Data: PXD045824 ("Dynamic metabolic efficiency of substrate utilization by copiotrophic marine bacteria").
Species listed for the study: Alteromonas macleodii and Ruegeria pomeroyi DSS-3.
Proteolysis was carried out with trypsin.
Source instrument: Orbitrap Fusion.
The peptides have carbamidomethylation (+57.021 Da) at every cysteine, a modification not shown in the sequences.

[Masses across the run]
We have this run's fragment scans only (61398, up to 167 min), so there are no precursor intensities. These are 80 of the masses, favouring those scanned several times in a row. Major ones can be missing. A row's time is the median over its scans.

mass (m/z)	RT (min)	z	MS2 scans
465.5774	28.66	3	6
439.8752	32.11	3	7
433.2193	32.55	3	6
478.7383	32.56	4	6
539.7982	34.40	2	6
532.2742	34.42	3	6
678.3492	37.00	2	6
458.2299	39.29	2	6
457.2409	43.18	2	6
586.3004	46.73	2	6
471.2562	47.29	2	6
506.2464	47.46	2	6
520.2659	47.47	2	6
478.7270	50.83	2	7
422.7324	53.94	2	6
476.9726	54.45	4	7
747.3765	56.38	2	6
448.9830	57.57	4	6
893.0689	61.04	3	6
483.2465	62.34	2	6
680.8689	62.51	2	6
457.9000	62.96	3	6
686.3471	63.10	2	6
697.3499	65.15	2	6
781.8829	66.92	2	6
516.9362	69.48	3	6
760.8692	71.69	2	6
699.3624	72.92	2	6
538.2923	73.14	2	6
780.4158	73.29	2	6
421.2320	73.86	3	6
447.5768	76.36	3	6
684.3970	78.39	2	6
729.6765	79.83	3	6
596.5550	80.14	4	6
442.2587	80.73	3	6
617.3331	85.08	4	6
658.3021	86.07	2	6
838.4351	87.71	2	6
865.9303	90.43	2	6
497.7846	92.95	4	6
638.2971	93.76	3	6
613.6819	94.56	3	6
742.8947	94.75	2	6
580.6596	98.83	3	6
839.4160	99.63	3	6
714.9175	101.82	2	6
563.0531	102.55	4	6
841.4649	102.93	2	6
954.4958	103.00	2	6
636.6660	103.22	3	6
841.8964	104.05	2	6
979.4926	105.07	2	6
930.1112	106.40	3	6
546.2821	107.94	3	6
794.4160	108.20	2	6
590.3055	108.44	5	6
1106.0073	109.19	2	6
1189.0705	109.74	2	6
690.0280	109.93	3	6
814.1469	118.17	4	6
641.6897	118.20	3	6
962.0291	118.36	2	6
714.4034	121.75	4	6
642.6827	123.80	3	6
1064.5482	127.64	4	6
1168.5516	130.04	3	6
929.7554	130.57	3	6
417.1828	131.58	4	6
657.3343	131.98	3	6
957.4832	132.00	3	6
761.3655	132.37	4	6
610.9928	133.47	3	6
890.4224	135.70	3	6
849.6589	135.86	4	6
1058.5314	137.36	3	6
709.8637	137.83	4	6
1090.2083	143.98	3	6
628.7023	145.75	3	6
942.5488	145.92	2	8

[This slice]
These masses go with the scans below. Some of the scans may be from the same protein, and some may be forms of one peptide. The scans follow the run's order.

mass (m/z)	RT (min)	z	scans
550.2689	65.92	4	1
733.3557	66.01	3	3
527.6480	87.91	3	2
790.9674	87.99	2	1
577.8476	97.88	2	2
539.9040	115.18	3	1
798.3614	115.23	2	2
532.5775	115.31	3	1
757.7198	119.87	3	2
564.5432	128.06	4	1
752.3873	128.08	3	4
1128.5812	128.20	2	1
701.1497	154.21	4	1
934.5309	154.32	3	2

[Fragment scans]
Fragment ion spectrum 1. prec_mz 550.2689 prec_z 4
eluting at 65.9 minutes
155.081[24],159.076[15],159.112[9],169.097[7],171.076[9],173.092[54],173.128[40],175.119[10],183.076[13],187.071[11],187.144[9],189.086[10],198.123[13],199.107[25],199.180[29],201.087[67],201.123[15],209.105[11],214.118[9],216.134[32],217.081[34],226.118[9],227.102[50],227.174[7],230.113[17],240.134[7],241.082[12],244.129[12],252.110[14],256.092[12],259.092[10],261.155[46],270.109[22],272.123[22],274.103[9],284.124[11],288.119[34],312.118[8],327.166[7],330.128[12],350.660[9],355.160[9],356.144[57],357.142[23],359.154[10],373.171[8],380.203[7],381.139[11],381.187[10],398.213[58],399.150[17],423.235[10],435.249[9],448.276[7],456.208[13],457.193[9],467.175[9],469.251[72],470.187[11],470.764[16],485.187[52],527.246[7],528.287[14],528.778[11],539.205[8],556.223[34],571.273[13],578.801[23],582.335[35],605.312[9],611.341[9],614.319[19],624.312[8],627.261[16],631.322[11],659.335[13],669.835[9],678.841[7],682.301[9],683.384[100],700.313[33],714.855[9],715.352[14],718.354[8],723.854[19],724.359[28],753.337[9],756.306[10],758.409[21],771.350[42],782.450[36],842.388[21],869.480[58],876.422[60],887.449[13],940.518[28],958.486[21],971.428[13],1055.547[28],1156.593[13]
Peak assignments:
* 261.155 = y2 +NK
* 398.213 = y3 +H
* 469.251 = y4 +A
* 582.335 = y5 +I
* 683.384 = y6 +T
* 782.450 = y7 +V
* 869.480 = y8 +S
* 435.249 = y8^2+
* 940.518 = y9 +A
* 470.764 = y9^2+
* 1055.547 = y10 +D
* 1156.593 = y11 +T
* 578.801 = y11^2+
* 614.319 = y12^2+ +A
* 678.841 = y13^2+ +E
* 216.134 = b2 +SK
* 571.273 = b5 +PEE
* 700.313 = b6 +E
* 350.660 = b6^2+
* 771.350 = b7 +A
* 842.388 = b8 +A
* 971.428 = b9 +E
* 244.129 = y2-NH3
* 380.203 = y3-H2O
* 381.187 = y3-NH3
* 605.312 = y12-H2O^2+
* 669.835 = y13-H2O^2+
* 198.123 = b2-H2O
* 199.107 = b2-NH3
* 682.301 = b6-H2O
* 753.337 = b7-H2O
* 155.081 = AT-H2O internal
* 159.076 = AS internal
* 173.092 = AT internal
* 173.128 = VT-CO internal
* 183.076 = EA-H2O internal
* 187.071 = DA internal
* 189.086 = TD-CO internal
* 201.087 = EA internal
* 201.123 = VT internal
* 209.105 = AH internal
* 217.081 = TD internal
* 227.102 = PE internal
* 241.082 = EE-H2O internal
* 252.110 = HN internal
* 256.092 = DAS-H2O internal
* 259.092 = EE internal
* 270.109 = ATD-H2O internal
* 272.123 = EAA internal
* 274.103 = DAS internal
* 288.119 = ATD internal
* 312.118 = EEA-H2O internal
* 330.128 = EEA internal
* 356.144 = PEE internal
* 359.154 = ATDA internal
* 373.171 = AEAT internal
* 423.235 = TIAH internal
* 485.187 = PEEE internal
* 556.223 = PEEEA internal
* 627.261 = PEEEAA internal
Proposed sequence: SKPEEEAAEATDASVTIAHNK
How sure: near certain, 99%

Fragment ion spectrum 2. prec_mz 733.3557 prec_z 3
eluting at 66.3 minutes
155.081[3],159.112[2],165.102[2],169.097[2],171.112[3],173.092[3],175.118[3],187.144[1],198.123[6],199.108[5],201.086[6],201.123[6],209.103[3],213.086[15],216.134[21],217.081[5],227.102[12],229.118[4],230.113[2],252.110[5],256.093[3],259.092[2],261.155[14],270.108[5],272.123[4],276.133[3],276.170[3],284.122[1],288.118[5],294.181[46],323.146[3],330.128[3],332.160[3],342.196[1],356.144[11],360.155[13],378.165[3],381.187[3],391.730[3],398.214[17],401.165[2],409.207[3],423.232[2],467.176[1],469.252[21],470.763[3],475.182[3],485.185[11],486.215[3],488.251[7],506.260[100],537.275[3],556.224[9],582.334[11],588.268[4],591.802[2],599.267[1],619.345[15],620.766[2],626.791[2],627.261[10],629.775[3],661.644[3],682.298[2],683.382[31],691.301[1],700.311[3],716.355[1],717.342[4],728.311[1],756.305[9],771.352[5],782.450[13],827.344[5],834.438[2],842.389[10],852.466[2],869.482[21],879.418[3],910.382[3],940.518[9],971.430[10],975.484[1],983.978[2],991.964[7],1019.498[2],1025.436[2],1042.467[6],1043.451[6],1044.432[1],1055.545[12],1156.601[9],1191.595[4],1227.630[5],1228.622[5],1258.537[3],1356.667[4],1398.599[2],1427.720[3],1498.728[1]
The same neutral mass as scan 1, at another charge and at about the same time. The peaks in common include scan 1's y5, y6, y7, y8, y9, y9^2+, y10 and y11.
Peak assignments:
* 261.155 = y2 +NK
* 398.214 = y3 +H
* 469.252 = y4 +A
* 582.334 = y5 +I
* 683.382 = y6 +T
* 342.196 = y6^2+
* 782.450 = y7 +V
* 391.730 = y7^2+
* 869.482 = y8 +S
* 940.518 = y9 +A
* 470.763 = y9^2+
* 1055.545 = y10 +D
* 1156.601 = y11 +T
* 1227.630 = y12 +A
* 1356.667 = y13 +E
* 1427.720 = y14 +A
* 991.964 = y19^2+
* 661.644 = y19^3+
* 216.134 = b2 +SK
* 700.311 = b6
* 771.352 = b7 +A
* 842.389 = b8 +A
* 971.430 = b9 +E
* 486.215 = b9^2+
* 1042.467 = b10 +A
* 1258.537 = b12 +TD
* 629.775 = b12^2+
* 381.187 = y3-NH3
* 852.466 = y8-NH3
* 198.123 = b2-H2O
* 199.108 = b2-NH3
* 682.298 = b6-H2O
* 1025.436 = b10-NH3
* 620.766 = b12-H2O^2+
* 1398.599 = b14-H2O
* 270.108 = ATD-H2O internal
* 272.123 = EAA internal
* 288.118 = ATD internal
* 323.146 = AHN internal
* 330.128 = EEA internal
* 356.144 = PEE internal
* 401.165 = EEAA internal
* 423.232 = TIAH internal
* 485.185 = PEEE internal
* 556.224 = PEEEA internal
* 627.261 = PEEEAA internal
Proposed sequence: SKPEEEAAEATDASVTIAHNK
How sure: near certain, 99%

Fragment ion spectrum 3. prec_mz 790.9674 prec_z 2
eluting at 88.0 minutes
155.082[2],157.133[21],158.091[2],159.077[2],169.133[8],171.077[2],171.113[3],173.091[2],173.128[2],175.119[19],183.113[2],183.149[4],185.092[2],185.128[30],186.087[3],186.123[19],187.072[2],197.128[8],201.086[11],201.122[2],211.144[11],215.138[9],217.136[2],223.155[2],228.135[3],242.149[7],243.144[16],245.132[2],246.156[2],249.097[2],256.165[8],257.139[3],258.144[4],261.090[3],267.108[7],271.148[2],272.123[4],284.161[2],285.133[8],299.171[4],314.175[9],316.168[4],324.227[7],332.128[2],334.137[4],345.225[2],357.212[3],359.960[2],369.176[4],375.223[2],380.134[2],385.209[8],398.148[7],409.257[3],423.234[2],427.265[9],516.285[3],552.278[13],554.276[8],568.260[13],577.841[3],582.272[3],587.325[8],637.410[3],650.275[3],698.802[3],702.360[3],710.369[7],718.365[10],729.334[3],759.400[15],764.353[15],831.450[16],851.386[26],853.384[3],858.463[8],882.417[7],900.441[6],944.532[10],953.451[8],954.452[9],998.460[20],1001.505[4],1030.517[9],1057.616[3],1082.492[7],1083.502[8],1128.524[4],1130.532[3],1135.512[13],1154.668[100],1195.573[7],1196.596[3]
Peak assignments:
* 175.119 = y1 +R
* 516.285 = y5
* 587.325 = y6 +A
* 718.365 = y7 +M
* 831.450 = y8 +L
* 944.532 = y9 +L
* 1057.616 = y10 +L
* 1154.668 = y11 +P
* 577.841 = y11^2+
* 185.128 = b2 +LA
* 242.149 = b3 +G
* 299.171 = b4 +G
* 427.265 = b5 +K
* 158.091 = y1-NH3
* 409.257 = b5-H2O
* 157.133 = a2
* 186.087 = AGG internal
* 243.144 = GGK internal
* 324.227 = PLL internal
Proposed sequence: LAGGKPLLLMAGGQVR
How sure: near certain, 99%
Probably mixed in: AIMEHFSPDEFTR [z=2] - b3 316.168, y3 423.234, y4 552.278, b5 582.272, b6 729.334, y6 764.353, y7 851.386, y8 998.460, y9 1135.512

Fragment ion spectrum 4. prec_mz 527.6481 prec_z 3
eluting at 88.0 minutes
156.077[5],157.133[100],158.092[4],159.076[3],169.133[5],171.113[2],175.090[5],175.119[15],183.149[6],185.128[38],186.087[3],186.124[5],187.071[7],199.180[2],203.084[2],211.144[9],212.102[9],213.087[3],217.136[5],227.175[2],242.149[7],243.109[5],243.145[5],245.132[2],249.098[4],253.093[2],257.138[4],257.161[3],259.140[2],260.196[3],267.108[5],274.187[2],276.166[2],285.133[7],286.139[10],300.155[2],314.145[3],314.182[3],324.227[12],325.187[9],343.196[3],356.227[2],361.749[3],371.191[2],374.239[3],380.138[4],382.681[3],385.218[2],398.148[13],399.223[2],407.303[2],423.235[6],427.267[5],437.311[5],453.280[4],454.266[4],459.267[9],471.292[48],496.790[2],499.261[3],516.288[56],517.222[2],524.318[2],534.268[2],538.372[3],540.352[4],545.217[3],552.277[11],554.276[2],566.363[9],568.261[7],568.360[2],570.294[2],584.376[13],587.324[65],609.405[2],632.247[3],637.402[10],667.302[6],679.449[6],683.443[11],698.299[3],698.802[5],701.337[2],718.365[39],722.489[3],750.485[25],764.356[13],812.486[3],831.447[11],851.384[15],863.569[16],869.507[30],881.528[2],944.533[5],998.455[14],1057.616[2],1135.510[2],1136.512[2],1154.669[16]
The same neutral mass as scan 3, in a different charge state and at about the same time. Recurring here: scan 3's y1, y5, y6, y7, y8, y9, y10 and y11.
Peak assignments:
* 175.119 = y1 +R
* 274.187 = y2 +V
* 459.267 = y4 +GQ
* 516.288 = y5 +G
* 587.324 = y6 +A
* 718.365 = y7 +M
* 831.447 = y8 +L
* 944.533 = y9 +L
* 1057.616 = y10 +L
* 1154.669 = y11 +P
* 185.128 = b2 +LA
* 242.149 = b3 +G
* 427.267 = b5 +GK
* 524.318 = b6 +P
* 637.402 = b7 +L
* 750.485 = b8 +L
* 863.569 = b9 +L
* 158.092 = y1-NH3
* 257.161 = y2-NH3
* 385.218 = y3-NH3
* 499.261 = y5-NH3
* 570.294 = y6-NH3
* 701.337 = y7-NH3
* 157.133 = a2
* 609.405 = a7
* 722.489 = a8
* 175.090 = MA-CO internal
* 183.149 = PL-CO internal
* 186.087 = GQ internal
* 186.124 = GK internal
* 199.180 = LL-CO internal
* 203.084 = MA internal
* 211.144 = PL internal
* 217.136 = LM-CO internal
* 227.175 = LL internal
* 243.109 = GGQ internal
* 243.145 = GGK internal
* 245.132 = LM internal
* 314.145 = AGGQ internal
* 314.182 = AGGK internal
* 324.227 = PLL internal
* 437.311 = PLLL internal
Proposed sequence: LAGGKPLLLMAGGQVR
How sure: near certain, 99%
Probably mixed in: ALGEVLPNLK [z=2] - y2 260.196, b4 371.191, y3 374.239, y4 471.292, y5 584.376, y6 683.443, y7 812.486, y8 869.507

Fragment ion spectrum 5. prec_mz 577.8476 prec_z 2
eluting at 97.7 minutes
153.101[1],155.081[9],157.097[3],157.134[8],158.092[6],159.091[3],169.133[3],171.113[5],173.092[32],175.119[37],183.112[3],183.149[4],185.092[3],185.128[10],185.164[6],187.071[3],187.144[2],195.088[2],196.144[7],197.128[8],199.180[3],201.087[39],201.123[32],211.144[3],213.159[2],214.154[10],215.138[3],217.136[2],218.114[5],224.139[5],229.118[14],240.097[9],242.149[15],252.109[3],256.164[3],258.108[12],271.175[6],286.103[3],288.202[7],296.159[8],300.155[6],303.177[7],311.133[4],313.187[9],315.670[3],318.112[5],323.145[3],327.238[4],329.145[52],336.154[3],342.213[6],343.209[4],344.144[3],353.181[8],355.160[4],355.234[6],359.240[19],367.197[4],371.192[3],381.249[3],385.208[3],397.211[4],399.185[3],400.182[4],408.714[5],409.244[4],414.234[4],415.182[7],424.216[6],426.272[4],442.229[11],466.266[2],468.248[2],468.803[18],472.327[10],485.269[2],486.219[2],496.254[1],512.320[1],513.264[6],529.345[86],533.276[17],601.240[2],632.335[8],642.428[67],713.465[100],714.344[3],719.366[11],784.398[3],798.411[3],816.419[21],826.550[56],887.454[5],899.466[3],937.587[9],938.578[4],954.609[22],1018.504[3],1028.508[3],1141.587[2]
Peak assignments:
* 175.119 = y1 +R
* 288.202 = y2 +L
* 359.240 = y3 +A
* 472.327 = y4 +I
* 529.345 = y5 +G
* 642.428 = y6 +L
* 713.465 = y7 +A
* 826.550 = y8 +L
* 954.609 = y9 +Q
* 201.087 = b2 +AE
* 329.145 = b3 +Q
* 442.229 = b4 +L
* 513.264 = b5 +A
* 158.092 = y1-NH3
* 271.175 = y2-NH3
* 342.213 = y3-NH3
* 512.320 = y5-NH3
* 937.587 = y9-NH3
* 311.133 = b3-H2O
* 424.216 = b4-H2O
* 173.092 = a2
* 414.234 = a4
* 485.269 = a5
* 157.134 = LA-CO internal
* 171.113 = LG internal
* 185.128 = LA internal
* 214.154 = QL-CO internal
* 240.097 = EQ-H2O internal
* 242.149 = QL internal
* 258.108 = EQ internal
* 313.187 = QLA internal
* 353.181 = EQL-H2O internal
* 355.234 = LALG internal
* 371.192 = EQL internal
* 426.272 = QLAL internal
Proposed sequence: AEQLALGIALR
How sure: near certain, 99%

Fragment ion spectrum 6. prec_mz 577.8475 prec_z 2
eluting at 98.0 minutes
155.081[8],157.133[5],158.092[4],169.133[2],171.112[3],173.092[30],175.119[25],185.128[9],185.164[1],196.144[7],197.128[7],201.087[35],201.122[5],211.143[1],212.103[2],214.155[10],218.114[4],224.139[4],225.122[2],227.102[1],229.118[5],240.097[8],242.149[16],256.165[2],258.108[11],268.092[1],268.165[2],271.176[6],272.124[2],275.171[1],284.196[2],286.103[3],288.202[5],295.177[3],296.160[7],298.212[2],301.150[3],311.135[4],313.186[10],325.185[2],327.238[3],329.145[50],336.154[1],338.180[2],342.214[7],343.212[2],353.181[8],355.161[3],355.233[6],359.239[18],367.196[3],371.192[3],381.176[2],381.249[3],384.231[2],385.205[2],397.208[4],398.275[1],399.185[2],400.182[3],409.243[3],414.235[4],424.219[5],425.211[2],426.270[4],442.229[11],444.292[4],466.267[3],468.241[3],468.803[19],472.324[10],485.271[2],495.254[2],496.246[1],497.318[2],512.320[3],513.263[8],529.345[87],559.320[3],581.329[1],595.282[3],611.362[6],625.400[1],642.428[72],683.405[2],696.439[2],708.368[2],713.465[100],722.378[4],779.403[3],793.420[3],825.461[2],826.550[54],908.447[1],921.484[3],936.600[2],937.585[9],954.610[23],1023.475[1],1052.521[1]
The same precursor as scan 5 and at about the same time. The peaks in common include scan 5's y2, y3, y4, y5, y6, y7, y8 and y9.
Peak assignments:
* 175.119 = y1 +R
* 288.202 = y2 +L
* 359.239 = y3 +A
* 472.324 = y4 +I
* 529.345 = y5 +G
* 642.428 = y6 +L
* 713.465 = y7 +A
* 826.550 = y8 +L
* 954.610 = y9 +Q
* 201.087 = b2 +AE
* 329.145 = b3 +Q
* 442.229 = b4 +L
* 513.263 = b5 +A
* 158.092 = y1-NH3
* 271.176 = y2-NH3
* 342.214 = y3-NH3
* 512.320 = y5-NH3
* 625.400 = y6-NH3
* 696.439 = y7-NH3
* 937.585 = y9-NH3
* 311.135 = b3-H2O
* 424.219 = b4-H2O
* 495.254 = b5-H2O
* 173.092 = a2
* 301.150 = a3
* 414.235 = a4
* 485.271 = a5
* 157.133 = LA-CO internal
* 171.112 = LG internal
* 185.128 = LA internal
* 214.155 = QL-CO internal
* 240.097 = EQ-H2O internal
* 242.149 = QL internal
* 258.108 = EQ internal
* 284.196 = LGI internal
* 298.212 = LAL internal
* 313.186 = QLA internal
* 353.181 = EQL-H2O internal
* 355.233 = LALG internal
* 371.192 = EQL internal
* 426.270 = QLAL internal
Proposed sequence: AEQLALGIALR
How sure: near certain, 99%

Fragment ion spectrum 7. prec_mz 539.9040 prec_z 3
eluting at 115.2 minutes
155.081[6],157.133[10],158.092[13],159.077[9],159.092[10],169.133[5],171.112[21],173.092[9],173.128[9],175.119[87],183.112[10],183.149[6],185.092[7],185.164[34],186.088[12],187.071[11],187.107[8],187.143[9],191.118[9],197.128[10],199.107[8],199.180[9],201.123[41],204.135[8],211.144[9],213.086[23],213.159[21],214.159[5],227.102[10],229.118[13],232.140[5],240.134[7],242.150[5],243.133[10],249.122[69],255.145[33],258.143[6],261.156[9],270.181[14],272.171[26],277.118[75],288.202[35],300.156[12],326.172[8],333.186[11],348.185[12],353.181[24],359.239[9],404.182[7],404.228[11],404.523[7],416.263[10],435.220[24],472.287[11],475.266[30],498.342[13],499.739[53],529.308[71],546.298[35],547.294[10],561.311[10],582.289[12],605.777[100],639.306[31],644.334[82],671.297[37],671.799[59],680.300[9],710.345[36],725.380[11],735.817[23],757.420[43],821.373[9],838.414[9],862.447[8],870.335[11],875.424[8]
Peak assignments:
* 175.119 = y1 +R
* 232.140 = y2 +G
* 333.186 = y3 +T
* 404.228 = y4 +A
* 475.266 = y5 +A
* 546.298 = y6 +A
* 499.739 = y10^2+
* 605.777 = y12^2+ +PD
* 671.297 = y13^2+ +M
* 735.817 = y14^2+ +E
* 277.118 = b2 +FE
* 870.335 = b7
* 158.092 = y1-NH3
* 249.122 = a2
* 326.172 = PDL internal
* 671.799 = y13^2+ isotope
Proposed sequence: FEMPDLDAMAAATGR with a sodium ion in place of a proton (+21.982 Da); the site is not settled
How sure: very likely, 90%

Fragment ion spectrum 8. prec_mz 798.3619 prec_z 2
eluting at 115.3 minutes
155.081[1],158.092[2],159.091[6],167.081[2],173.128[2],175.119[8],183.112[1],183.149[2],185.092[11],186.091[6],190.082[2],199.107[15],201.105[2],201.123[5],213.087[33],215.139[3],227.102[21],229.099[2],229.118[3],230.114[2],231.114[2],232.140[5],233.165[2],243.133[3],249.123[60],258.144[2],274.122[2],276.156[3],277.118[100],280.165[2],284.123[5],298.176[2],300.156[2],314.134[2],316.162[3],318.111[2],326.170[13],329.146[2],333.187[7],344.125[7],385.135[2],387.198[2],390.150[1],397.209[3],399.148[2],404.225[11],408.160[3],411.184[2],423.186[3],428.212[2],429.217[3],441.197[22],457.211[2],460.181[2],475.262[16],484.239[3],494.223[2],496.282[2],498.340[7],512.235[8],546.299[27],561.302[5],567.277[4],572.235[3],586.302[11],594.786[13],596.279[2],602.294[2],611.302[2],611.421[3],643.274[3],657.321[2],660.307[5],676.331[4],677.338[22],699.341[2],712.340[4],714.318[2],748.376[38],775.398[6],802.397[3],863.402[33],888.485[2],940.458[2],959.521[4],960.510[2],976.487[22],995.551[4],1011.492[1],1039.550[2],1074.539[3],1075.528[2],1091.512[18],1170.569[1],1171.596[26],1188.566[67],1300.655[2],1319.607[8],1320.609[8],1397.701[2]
Compared with scan 7, the neutral mass is about 21.98 Da lighter. The peaks in common include scan 7's b2, y1, y2, y3, y4, y5 and y6. Moved by the same mass, divided by the ion's charge: scan 7's y12^2+ to 594.786, y13^2+ to 660.307.
Peak assignments:
* 175.119 = y1 +R
* 232.140 = y2 +G
* 333.187 = y3 +T
* 404.225 = y4 +A
* 475.262 = y5 +A
* 546.299 = y6 +A
* 677.338 = y7 +M
* 748.376 = y8 +A
* 863.402 = y9 +D
* 976.487 = y10 +L
* 1091.512 = y11 +D
* 1188.566 = y12 +P
* 594.786 = y12^2+
* 1319.607 = y13 +M
* 660.307 = y13^2+
* 277.118 = b2 +FE
* 408.160 = b3 +M
* 158.092 = y1-NH3
* 316.162 = y3-NH3
* 387.198 = y4-NH3
* 390.150 = b3-H2O
* 249.123 = a2
* 185.092 = PD-CO internal
* 201.105 = MP-CO internal
* 213.087 = PD internal
* 229.099 = MP internal
* 230.114 = ATG internal
* 274.122 = AMA internal
* 300.156 = LDA internal
* 318.111 = DAM internal
* 344.125 = MPD internal
* 441.197 = PDLD internal
* 457.211 = MPDL internal
* 512.235 = PDLDA internal
* 643.274 = PDLDAM internal
* 1320.609 = y13 isotope
Proposed sequence: FEMPDLDAMAAATGR
How sure: near certain, 99%
Probably mixed in: LDPCM[Oxidation]SEVFTWADLPEAHMK [z=3] - b2 229.118, b3 326.170, y6 712.340, y8 940.458, y9 1011.492

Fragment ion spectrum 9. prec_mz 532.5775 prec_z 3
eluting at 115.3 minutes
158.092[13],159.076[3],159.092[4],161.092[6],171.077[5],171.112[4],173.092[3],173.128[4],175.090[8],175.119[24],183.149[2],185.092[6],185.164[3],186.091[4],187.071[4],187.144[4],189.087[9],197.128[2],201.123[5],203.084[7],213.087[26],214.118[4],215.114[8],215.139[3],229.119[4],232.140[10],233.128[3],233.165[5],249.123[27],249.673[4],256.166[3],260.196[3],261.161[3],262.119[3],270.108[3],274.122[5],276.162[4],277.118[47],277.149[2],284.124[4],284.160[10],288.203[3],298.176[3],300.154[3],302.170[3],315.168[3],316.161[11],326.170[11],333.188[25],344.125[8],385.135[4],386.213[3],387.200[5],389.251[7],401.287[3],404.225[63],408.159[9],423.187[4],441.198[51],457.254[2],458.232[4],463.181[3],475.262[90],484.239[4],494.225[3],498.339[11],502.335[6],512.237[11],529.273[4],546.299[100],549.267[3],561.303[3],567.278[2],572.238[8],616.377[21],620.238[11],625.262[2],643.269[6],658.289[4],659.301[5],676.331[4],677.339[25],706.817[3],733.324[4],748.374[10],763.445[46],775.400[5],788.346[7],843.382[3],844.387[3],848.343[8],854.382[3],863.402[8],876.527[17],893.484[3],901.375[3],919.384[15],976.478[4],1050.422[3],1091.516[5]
The same neutral mass as scan 8, in a different charge state and at about the same time. Shared peaks include that scan's y4, y5, y6, y7, y8, y9, y10 and y11.
Peak assignments:
* 175.119 = y1 +R
* 232.140 = y2 +G
* 333.188 = y3 +T
* 404.225 = y4 +A
* 475.262 = y5 +A
* 546.299 = y6 +A
* 677.339 = y7 +M
* 748.374 = y8 +A
* 863.402 = y9 +D
* 976.478 = y10 +L
* 1091.516 = y11 +D
* 277.118 = b2 +FE
* 408.159 = b3 +M
* 620.238 = b5 +PD
* 733.324 = b6 +L
* 848.343 = b7 +D
* 919.384 = b8 +A
* 1050.422 = b9 +M
* 158.092 = y1-NH3
* 215.114 = y2-NH3
* 316.161 = y3-NH3
* 386.213 = y4-H2O
* 387.200 = y4-NH3
* 457.254 = y5-H2O
* 458.232 = y5-NH3
* 529.273 = y6-NH3
* 901.375 = b8-H2O
* 249.123 = a2
* 159.076 = TG internal
* 173.092 = AT internal
* 175.090 = AM-CO internal
* 185.092 = PD-CO internal
* 187.071 = DA internal
* 201.123 = DL-CO internal
* 203.084 = AM internal
* 213.087 = PD internal
* 214.118 = AAA internal
* 229.119 = DL internal
* 274.122 = AMA internal
* 300.154 = LDA internal
* 315.168 = AAAT internal
* 326.170 = PDL internal
* 344.125 = MPD internal
* 441.198 = PDLD internal
* 512.237 = PDLDA internal
Proposed sequence: FEMPDLDAMAAATGR
How sure: near certain, 99%

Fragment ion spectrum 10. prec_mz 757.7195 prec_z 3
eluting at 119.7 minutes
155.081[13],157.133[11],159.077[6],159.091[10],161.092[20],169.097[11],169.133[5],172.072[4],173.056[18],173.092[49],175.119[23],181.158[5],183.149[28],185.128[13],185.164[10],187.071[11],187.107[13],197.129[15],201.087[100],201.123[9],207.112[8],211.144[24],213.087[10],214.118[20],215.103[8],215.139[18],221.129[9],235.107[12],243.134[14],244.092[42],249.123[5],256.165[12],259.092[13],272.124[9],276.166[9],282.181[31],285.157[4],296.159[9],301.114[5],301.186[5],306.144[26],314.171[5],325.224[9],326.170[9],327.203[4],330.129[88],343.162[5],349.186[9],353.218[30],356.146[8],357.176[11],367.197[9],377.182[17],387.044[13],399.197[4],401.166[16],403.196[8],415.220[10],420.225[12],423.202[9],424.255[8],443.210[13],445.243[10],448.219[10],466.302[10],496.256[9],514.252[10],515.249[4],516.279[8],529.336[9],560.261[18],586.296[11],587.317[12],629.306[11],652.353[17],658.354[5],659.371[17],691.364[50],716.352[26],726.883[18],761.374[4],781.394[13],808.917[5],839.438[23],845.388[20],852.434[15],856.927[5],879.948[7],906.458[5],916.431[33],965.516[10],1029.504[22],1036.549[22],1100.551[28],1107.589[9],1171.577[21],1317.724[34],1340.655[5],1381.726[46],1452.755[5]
Peak assignments:
* 175.119 = y1 +R
* 276.166 = y2 +T
* 423.202 = y3 +M[Oxidation]
* 560.261 = y4 +H
* 716.352 = y6 +GV
* 845.388 = y7 +E
* 916.431 = y8 +A
* 1029.504 = y9 +L
* 586.296 = y11^2+ +AA
* 1381.726 = y13 +PL
* 691.364 = y13^2+
* 1452.755 = y14 +A
* 726.883 = y14^2+
* 201.087 = b2 +AE
* 330.129 = b3 +E
* 443.210 = b4 +I
* 514.252 = b5 +A
* 1100.551 = b11
* 1171.577 = b12 +A
* 272.124 = y4-NH3^2+
* 652.353 = y6-CH4SO
* 781.394 = y7-CH4SO
* 852.434 = y8-CH4SO
* 965.516 = y9-CH4SO
* 1036.549 = y10-CH4SO
* 1107.589 = y11-CH4SO
* 1317.724 = y13-CH4SO
* 906.458 = y18-NH3^2+
* 173.092 = a2
* 415.220 = a4
* 214.118 = AAA internal
* 256.165 = IAA internal
* 282.181 = APL internal
* 296.159 = EIA-H2O internal
* 306.144 = AAY internal
* 314.171 = EIA internal
* 327.203 = IAAA internal
* 353.218 = APLA internal
* 357.176 = AEGV internal
* 377.182 = AAAY internal
* 403.196 = AYAP internal
* 445.243 = YAPL internal
* 466.302 = PLAAL internal
Proposed sequence: AEEIAAAYAPLAALAEGVHM[Oxidation]TR
How sure: near certain, 99%

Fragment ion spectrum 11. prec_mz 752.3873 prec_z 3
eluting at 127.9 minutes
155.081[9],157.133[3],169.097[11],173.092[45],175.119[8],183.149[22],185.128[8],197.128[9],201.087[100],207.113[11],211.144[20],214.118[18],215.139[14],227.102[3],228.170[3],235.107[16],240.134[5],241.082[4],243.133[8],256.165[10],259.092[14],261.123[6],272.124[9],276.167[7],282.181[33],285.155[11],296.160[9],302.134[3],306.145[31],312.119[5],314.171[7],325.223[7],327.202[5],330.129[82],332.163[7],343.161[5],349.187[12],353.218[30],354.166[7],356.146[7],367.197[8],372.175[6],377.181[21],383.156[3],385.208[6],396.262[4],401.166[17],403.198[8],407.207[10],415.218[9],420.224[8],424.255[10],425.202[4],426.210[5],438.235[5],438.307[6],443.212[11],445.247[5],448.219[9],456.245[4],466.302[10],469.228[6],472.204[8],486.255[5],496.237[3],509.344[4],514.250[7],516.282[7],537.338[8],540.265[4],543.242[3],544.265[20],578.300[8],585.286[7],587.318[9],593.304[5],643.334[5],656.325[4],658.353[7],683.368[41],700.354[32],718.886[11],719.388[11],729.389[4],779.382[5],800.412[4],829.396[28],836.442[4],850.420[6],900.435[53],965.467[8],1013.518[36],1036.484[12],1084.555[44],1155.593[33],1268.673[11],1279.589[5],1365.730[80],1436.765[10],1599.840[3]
Relative to scan 10, the neutral mass is about 16.00 Da lighter. Shared peaks include that scan's b2, b3, b4, b5, y1 and y2. Shifted by that mass: that scan's y3 to 407.207, y4 to 544.265, y6 to 700.354, y7 to 829.396, y8 to 900.435.
Peak assignments:
* 175.119 = y1 +R
* 276.167 = y2 +T
* 407.207 = y3 +M
* 544.265 = y4 +H
* 643.334 = y5 +V
* 700.354 = y6 +G
* 829.396 = y7 +E
* 900.435 = y8 +A
* 1013.518 = y9 +L
* 1084.555 = y10 +A
* 1155.593 = y11 +A
* 578.300 = y11^2+
* 1268.673 = y12 +L
* 1365.730 = y13 +P
* 683.368 = y13^2+
* 1436.765 = y14 +A
* 718.886 = y14^2+
* 1599.840 = y15 +Y
* 800.412 = y15^2+
* 201.087 = b2 +AE
* 330.129 = b3 +E
* 443.212 = b4 +I
* 514.250 = b5 +A
* 585.286 = b6 +A
* 656.325 = b7 +A
* 312.119 = b3-H2O
* 425.202 = b4-H2O
* 496.237 = b5-H2O
* 173.092 = a2
* 302.134 = a3
* 415.218 = a4
* 486.255 = a5
* 157.133 = IA-CO internal
* 169.097 = AP internal
* 183.149 = PL-CO internal
* 185.128 = IA internal
* 207.113 = AY-CO internal
* 211.144 = PL internal
* 214.118 = AAA internal
* 215.139 = EI-CO internal
* 235.107 = AY internal
* 241.082 = EE-H2O internal
* 243.133 = EI internal
* 256.165 = IAA internal
* 259.092 = EE internal
* 282.181 = APL internal
* 296.160 = EIA-H2O internal
* 306.145 = AAY internal
* 314.171 = EIA internal
* 327.202 = IAAA internal
* 353.218 = APLA internal
* 354.166 = EEI-H2O internal
* 372.175 = EEI internal
* 377.181 = AAAY internal
* 385.208 = EIAA internal
* 403.198 = AYAP internal
* 445.247 = YAPL internal
* 466.302 = PLAAL internal
* 537.338 = PLAALA internal
* 719.388 = y14^2+ isotope
Proposed sequence: AEEIAAAYAPLAALAEGVHMTR
How sure: near certain, 99%

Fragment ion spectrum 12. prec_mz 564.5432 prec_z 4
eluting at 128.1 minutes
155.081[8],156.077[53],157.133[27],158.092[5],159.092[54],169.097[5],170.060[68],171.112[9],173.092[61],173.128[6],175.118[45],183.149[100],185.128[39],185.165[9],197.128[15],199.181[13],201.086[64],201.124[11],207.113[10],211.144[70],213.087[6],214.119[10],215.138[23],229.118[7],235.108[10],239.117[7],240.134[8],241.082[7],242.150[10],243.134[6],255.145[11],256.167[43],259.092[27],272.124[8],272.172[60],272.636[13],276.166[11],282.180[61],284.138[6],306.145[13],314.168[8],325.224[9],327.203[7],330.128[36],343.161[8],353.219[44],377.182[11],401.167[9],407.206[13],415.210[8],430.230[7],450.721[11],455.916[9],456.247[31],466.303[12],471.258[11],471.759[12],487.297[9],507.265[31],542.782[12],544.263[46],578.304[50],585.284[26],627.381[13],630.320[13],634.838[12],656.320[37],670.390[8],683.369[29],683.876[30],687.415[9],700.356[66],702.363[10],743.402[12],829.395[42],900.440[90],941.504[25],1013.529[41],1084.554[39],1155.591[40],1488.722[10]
The same neutral mass as scan 11, at another charge and at about the same time. The peaks in common include scan 11's y6, y7, y8, y9, y10, y11, y11^2+ and y13^2+.
Peak assignments:
* 175.118 = y1 +R
* 276.166 = y2 +T
* 407.206 = y3 +M
* 544.263 = y4 +H
* 272.636 = y4^2+
* 700.356 = y6 +GV
* 829.395 = y7 +E
* 900.440 = y8 +A
* 450.721 = y8^2+
* 1013.529 = y9 +L
* 507.265 = y9^2+
* 1084.554 = y10 +A
* 542.782 = y10^2+
* 1155.591 = y11 +A
* 578.304 = y11^2+
* 634.838 = y12^2+ +L
* 683.369 = y13^2+ +P
* 455.916 = y13^3+
* 201.086 = b2 +AE
* 330.128 = b3 +E
* 585.284 = b6 +IAA
* 656.320 = b7 +A
* 158.092 = y1-NH3
* 173.092 = a2
* 157.133 = IA-CO internal
* 169.097 = AP internal
* 183.149 = PL-CO internal
* 185.128 = IA internal
* 207.113 = AY-CO internal
* 211.144 = PL internal
* 214.119 = AAA internal
* 215.138 = EI-CO internal
* 235.108 = AY internal
* 241.082 = EE-H2O internal
* 243.134 = EI internal
* 256.167 = IAA internal
* 259.092 = EE internal
* 282.180 = APL internal
* 306.145 = AAY internal
* 314.168 = EIA internal
* 327.203 = IAAA internal
* 353.219 = APLA internal
* 377.182 = AAAY internal
* 466.303 = PLAAL internal
* 683.876 = y13^2+ isotope
Proposed sequence: AEEIAAAYAPLAALAEGVHMTR
How sure: near certain, 99%

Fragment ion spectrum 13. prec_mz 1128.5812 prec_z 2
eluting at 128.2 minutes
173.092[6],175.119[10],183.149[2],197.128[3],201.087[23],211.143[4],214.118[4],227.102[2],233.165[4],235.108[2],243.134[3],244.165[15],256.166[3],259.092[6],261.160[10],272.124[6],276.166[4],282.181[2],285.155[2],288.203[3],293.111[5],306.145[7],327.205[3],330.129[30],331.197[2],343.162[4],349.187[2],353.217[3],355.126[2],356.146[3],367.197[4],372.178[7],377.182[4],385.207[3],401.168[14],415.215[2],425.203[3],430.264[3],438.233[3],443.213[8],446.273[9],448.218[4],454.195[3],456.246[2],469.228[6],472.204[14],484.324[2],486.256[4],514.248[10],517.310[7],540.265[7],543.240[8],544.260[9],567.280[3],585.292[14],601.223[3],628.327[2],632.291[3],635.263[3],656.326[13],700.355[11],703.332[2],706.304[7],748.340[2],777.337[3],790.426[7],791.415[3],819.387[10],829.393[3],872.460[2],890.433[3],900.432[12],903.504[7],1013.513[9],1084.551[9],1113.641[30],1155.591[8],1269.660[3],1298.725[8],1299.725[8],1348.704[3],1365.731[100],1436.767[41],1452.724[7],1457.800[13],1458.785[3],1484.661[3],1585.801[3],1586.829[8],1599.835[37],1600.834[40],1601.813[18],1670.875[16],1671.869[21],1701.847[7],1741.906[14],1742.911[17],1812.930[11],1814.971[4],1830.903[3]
Peak assignments:
* 175.119 = y1 +R
* 276.166 = y2 +T
* 544.260 = y4 +HM
* 700.355 = y6 +GV
* 829.393 = y7 +E
* 900.432 = y8 +A
* 1013.513 = y9 +L
* 1084.551 = y10 +A
* 1155.591 = y11 +A
* 1365.731 = y13 +PL
* 1436.767 = y14 +A
* 1599.835 = y15 +Y
* 1670.875 = y16 +A
* 1741.906 = y17 +A
* 1812.930 = y18 +A
* 201.087 = b2 +AE
* 330.129 = b3 +E
* 443.213 = b4 +I
* 514.248 = b5 +A
* 585.292 = b6 +A
* 656.326 = b7 +A
* 819.387 = b8 +Y
* 890.433 = b9 +A
* 1348.704 = y13-NH3
* 791.415 = y15-H2O^2+
* 425.203 = b4-H2O
* 567.280 = b6-H2O
* 173.092 = a2
* 486.256 = a5
* 628.327 = a7
* 183.149 = PL-CO internal
* 211.143 = PL internal
* 214.118 = AAA internal
* 235.108 = AY internal
* 243.134 = EI internal
* 256.166 = IAA internal
* 259.092 = EE internal
* 282.181 = APL internal
* 306.145 = AAY internal
* 327.205 = IAAA internal
* 353.217 = APLA internal
* 372.178 = EEI internal
* 377.182 = AAAY internal
* 385.207 = EIAA internal
* 1600.834 = y15 isotope
* 1671.869 = y16 isotope
* 1742.911 = y17 isotope
Proposed sequence: AEEIAAAYAPLAALAEGVHMTR with an M+1 precursor
How sure: near certain, 99%

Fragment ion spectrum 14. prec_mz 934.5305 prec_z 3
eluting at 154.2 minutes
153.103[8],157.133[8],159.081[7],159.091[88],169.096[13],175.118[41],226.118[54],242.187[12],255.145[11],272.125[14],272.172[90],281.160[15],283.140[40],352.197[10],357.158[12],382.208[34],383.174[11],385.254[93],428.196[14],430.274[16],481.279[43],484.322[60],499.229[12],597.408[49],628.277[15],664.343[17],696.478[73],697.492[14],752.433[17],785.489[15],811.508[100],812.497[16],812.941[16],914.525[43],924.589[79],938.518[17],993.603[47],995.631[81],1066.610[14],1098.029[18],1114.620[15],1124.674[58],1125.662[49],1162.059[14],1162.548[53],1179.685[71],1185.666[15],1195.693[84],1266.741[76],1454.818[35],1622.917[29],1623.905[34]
Peak assignments:
* 175.118 = y1 +R
* 272.172 = y2 +P
* 385.254 = y3 +L
* 484.322 = y4 +V
* 597.408 = y5 +L
* 696.478 = y6 +V
* 811.508 = y7 +D
* 924.589 = y8 +L
* 995.631 = y9 +A
* 1124.674 = y10 +E
* 1195.693 = y11 +A
* 1266.741 = y12 +A
* 1454.818 = y14 +GM
* 1622.917 = y16 +PA
* 242.187 = b2 +LK
* 993.603 = b10
* 1179.685 = b11 +W
* 255.145 = y2-NH3
* 169.096 = PA internal
* 226.118 = PAG internal
* 272.125 = AAE internal
* 283.140 = PGQ internal
* 357.158 = PAGM internal
* 382.208 = PGQV internal
* 428.196 = PAGMA internal
* 481.279 = PGQVV internal
* 159.091 = immonium W
Proposed sequence: LKPGQVVSLAWPAGMAAEALDVLVLPR
How sure: near certain, 99%

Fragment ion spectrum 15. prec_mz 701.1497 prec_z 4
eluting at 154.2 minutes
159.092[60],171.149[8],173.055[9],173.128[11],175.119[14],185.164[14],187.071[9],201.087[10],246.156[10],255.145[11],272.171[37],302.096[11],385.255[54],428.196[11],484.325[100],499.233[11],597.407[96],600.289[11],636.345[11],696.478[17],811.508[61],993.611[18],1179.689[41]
The same neutral mass as scan 14, at another charge and at about the same time. Recurring here: that scan's b11, y1, y2, y3, y4, y5, y6 and y7.
Peak assignments:
* 175.119 = y1 +R
* 272.171 = y2 +P
* 385.255 = y3 +L
* 484.325 = y4 +V
* 597.407 = y5 +L
* 696.478 = y6 +V
* 811.508 = y7 +D
* 993.611 = b10
* 1179.689 = b11 +W
* 255.145 = y2-NH3
* 201.087 = AE internal
* 428.196 = PAGMA internal
* 499.233 = PAGMAA internal
* 159.092 = immonium W
Proposed sequence: LKPGQVVSLAWPAGMAAEALDVLVLPR
How sure: very likely, 90%

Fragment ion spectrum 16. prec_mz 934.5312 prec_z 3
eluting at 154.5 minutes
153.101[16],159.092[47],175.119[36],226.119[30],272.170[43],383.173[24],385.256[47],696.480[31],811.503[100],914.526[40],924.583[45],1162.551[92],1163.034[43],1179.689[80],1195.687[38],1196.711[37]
Same neutral mass as scan 15, in a different charge state and at about the same time. The peaks in common include that scan's b11, y1, y2, y3, y6 and y7.
Peak assignments:
* 175.119 = y1 +R
* 272.170 = y2 +P
* 385.256 = y3 +L
* 696.480 = y6 +VLV
* 811.503 = y7 +D
* 924.583 = y8 +L
* 1195.687 = y11 +AEA
* 1179.689 = b11
* 226.119 = PAG internal
* 159.092 = immonium W
Proposed sequence: LKPGQVVSLAWPAGMAAEALDVLVLPR
How sure: very likely, 90%

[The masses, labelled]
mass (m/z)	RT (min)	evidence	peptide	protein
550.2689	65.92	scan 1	SKPEEEAAEATDASVTIAHNK	pepA
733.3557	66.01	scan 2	SKPEEEAAEATDASVTIAHNK	pepA
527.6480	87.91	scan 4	LAGGKPLLLMAGGQVR	pepA
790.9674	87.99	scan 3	LAGGKPLLLMAGGQVR	pepA
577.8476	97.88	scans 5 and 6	AEQLALGIALR	pepA
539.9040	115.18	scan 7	FEMPDLDAMAAATGR plus a sodium ion in place of a proton (+21.982 Da), site not determined	pepA
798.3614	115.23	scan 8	FEMPDLDAMAAATGR	pepA
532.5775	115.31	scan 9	FEMPDLDAMAAATGR	pepA
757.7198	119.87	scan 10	AEEIAAAYAPLAALAEGVHM[Oxidation]TR	pepA
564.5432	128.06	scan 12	AEEIAAAYAPLAALAEGVHMTR	pepA
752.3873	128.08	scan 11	AEEIAAAYAPLAALAEGVHMTR	pepA
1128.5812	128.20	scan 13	AEEIAAAYAPLAALAEGVHMTR with an M+1 precursor	pepA
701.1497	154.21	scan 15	LKPGQVVSLAWPAGMAAEALDVLVLPR	pepA
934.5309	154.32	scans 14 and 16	LKPGQVVSLAWPAGMAAEALDVLVLPR	pepA

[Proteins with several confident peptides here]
- Scans 1, 2, 3, 4, 5, 6, 7, 8, 9, 10, 11, 12, 13, 14, 15 and 16: 6 peptides of Probable cytosol aminopeptidase (pepA, Q5LQN5). These scans cover residues 9-23, 61-87, 104-130 and 139-181 of its 493 residues.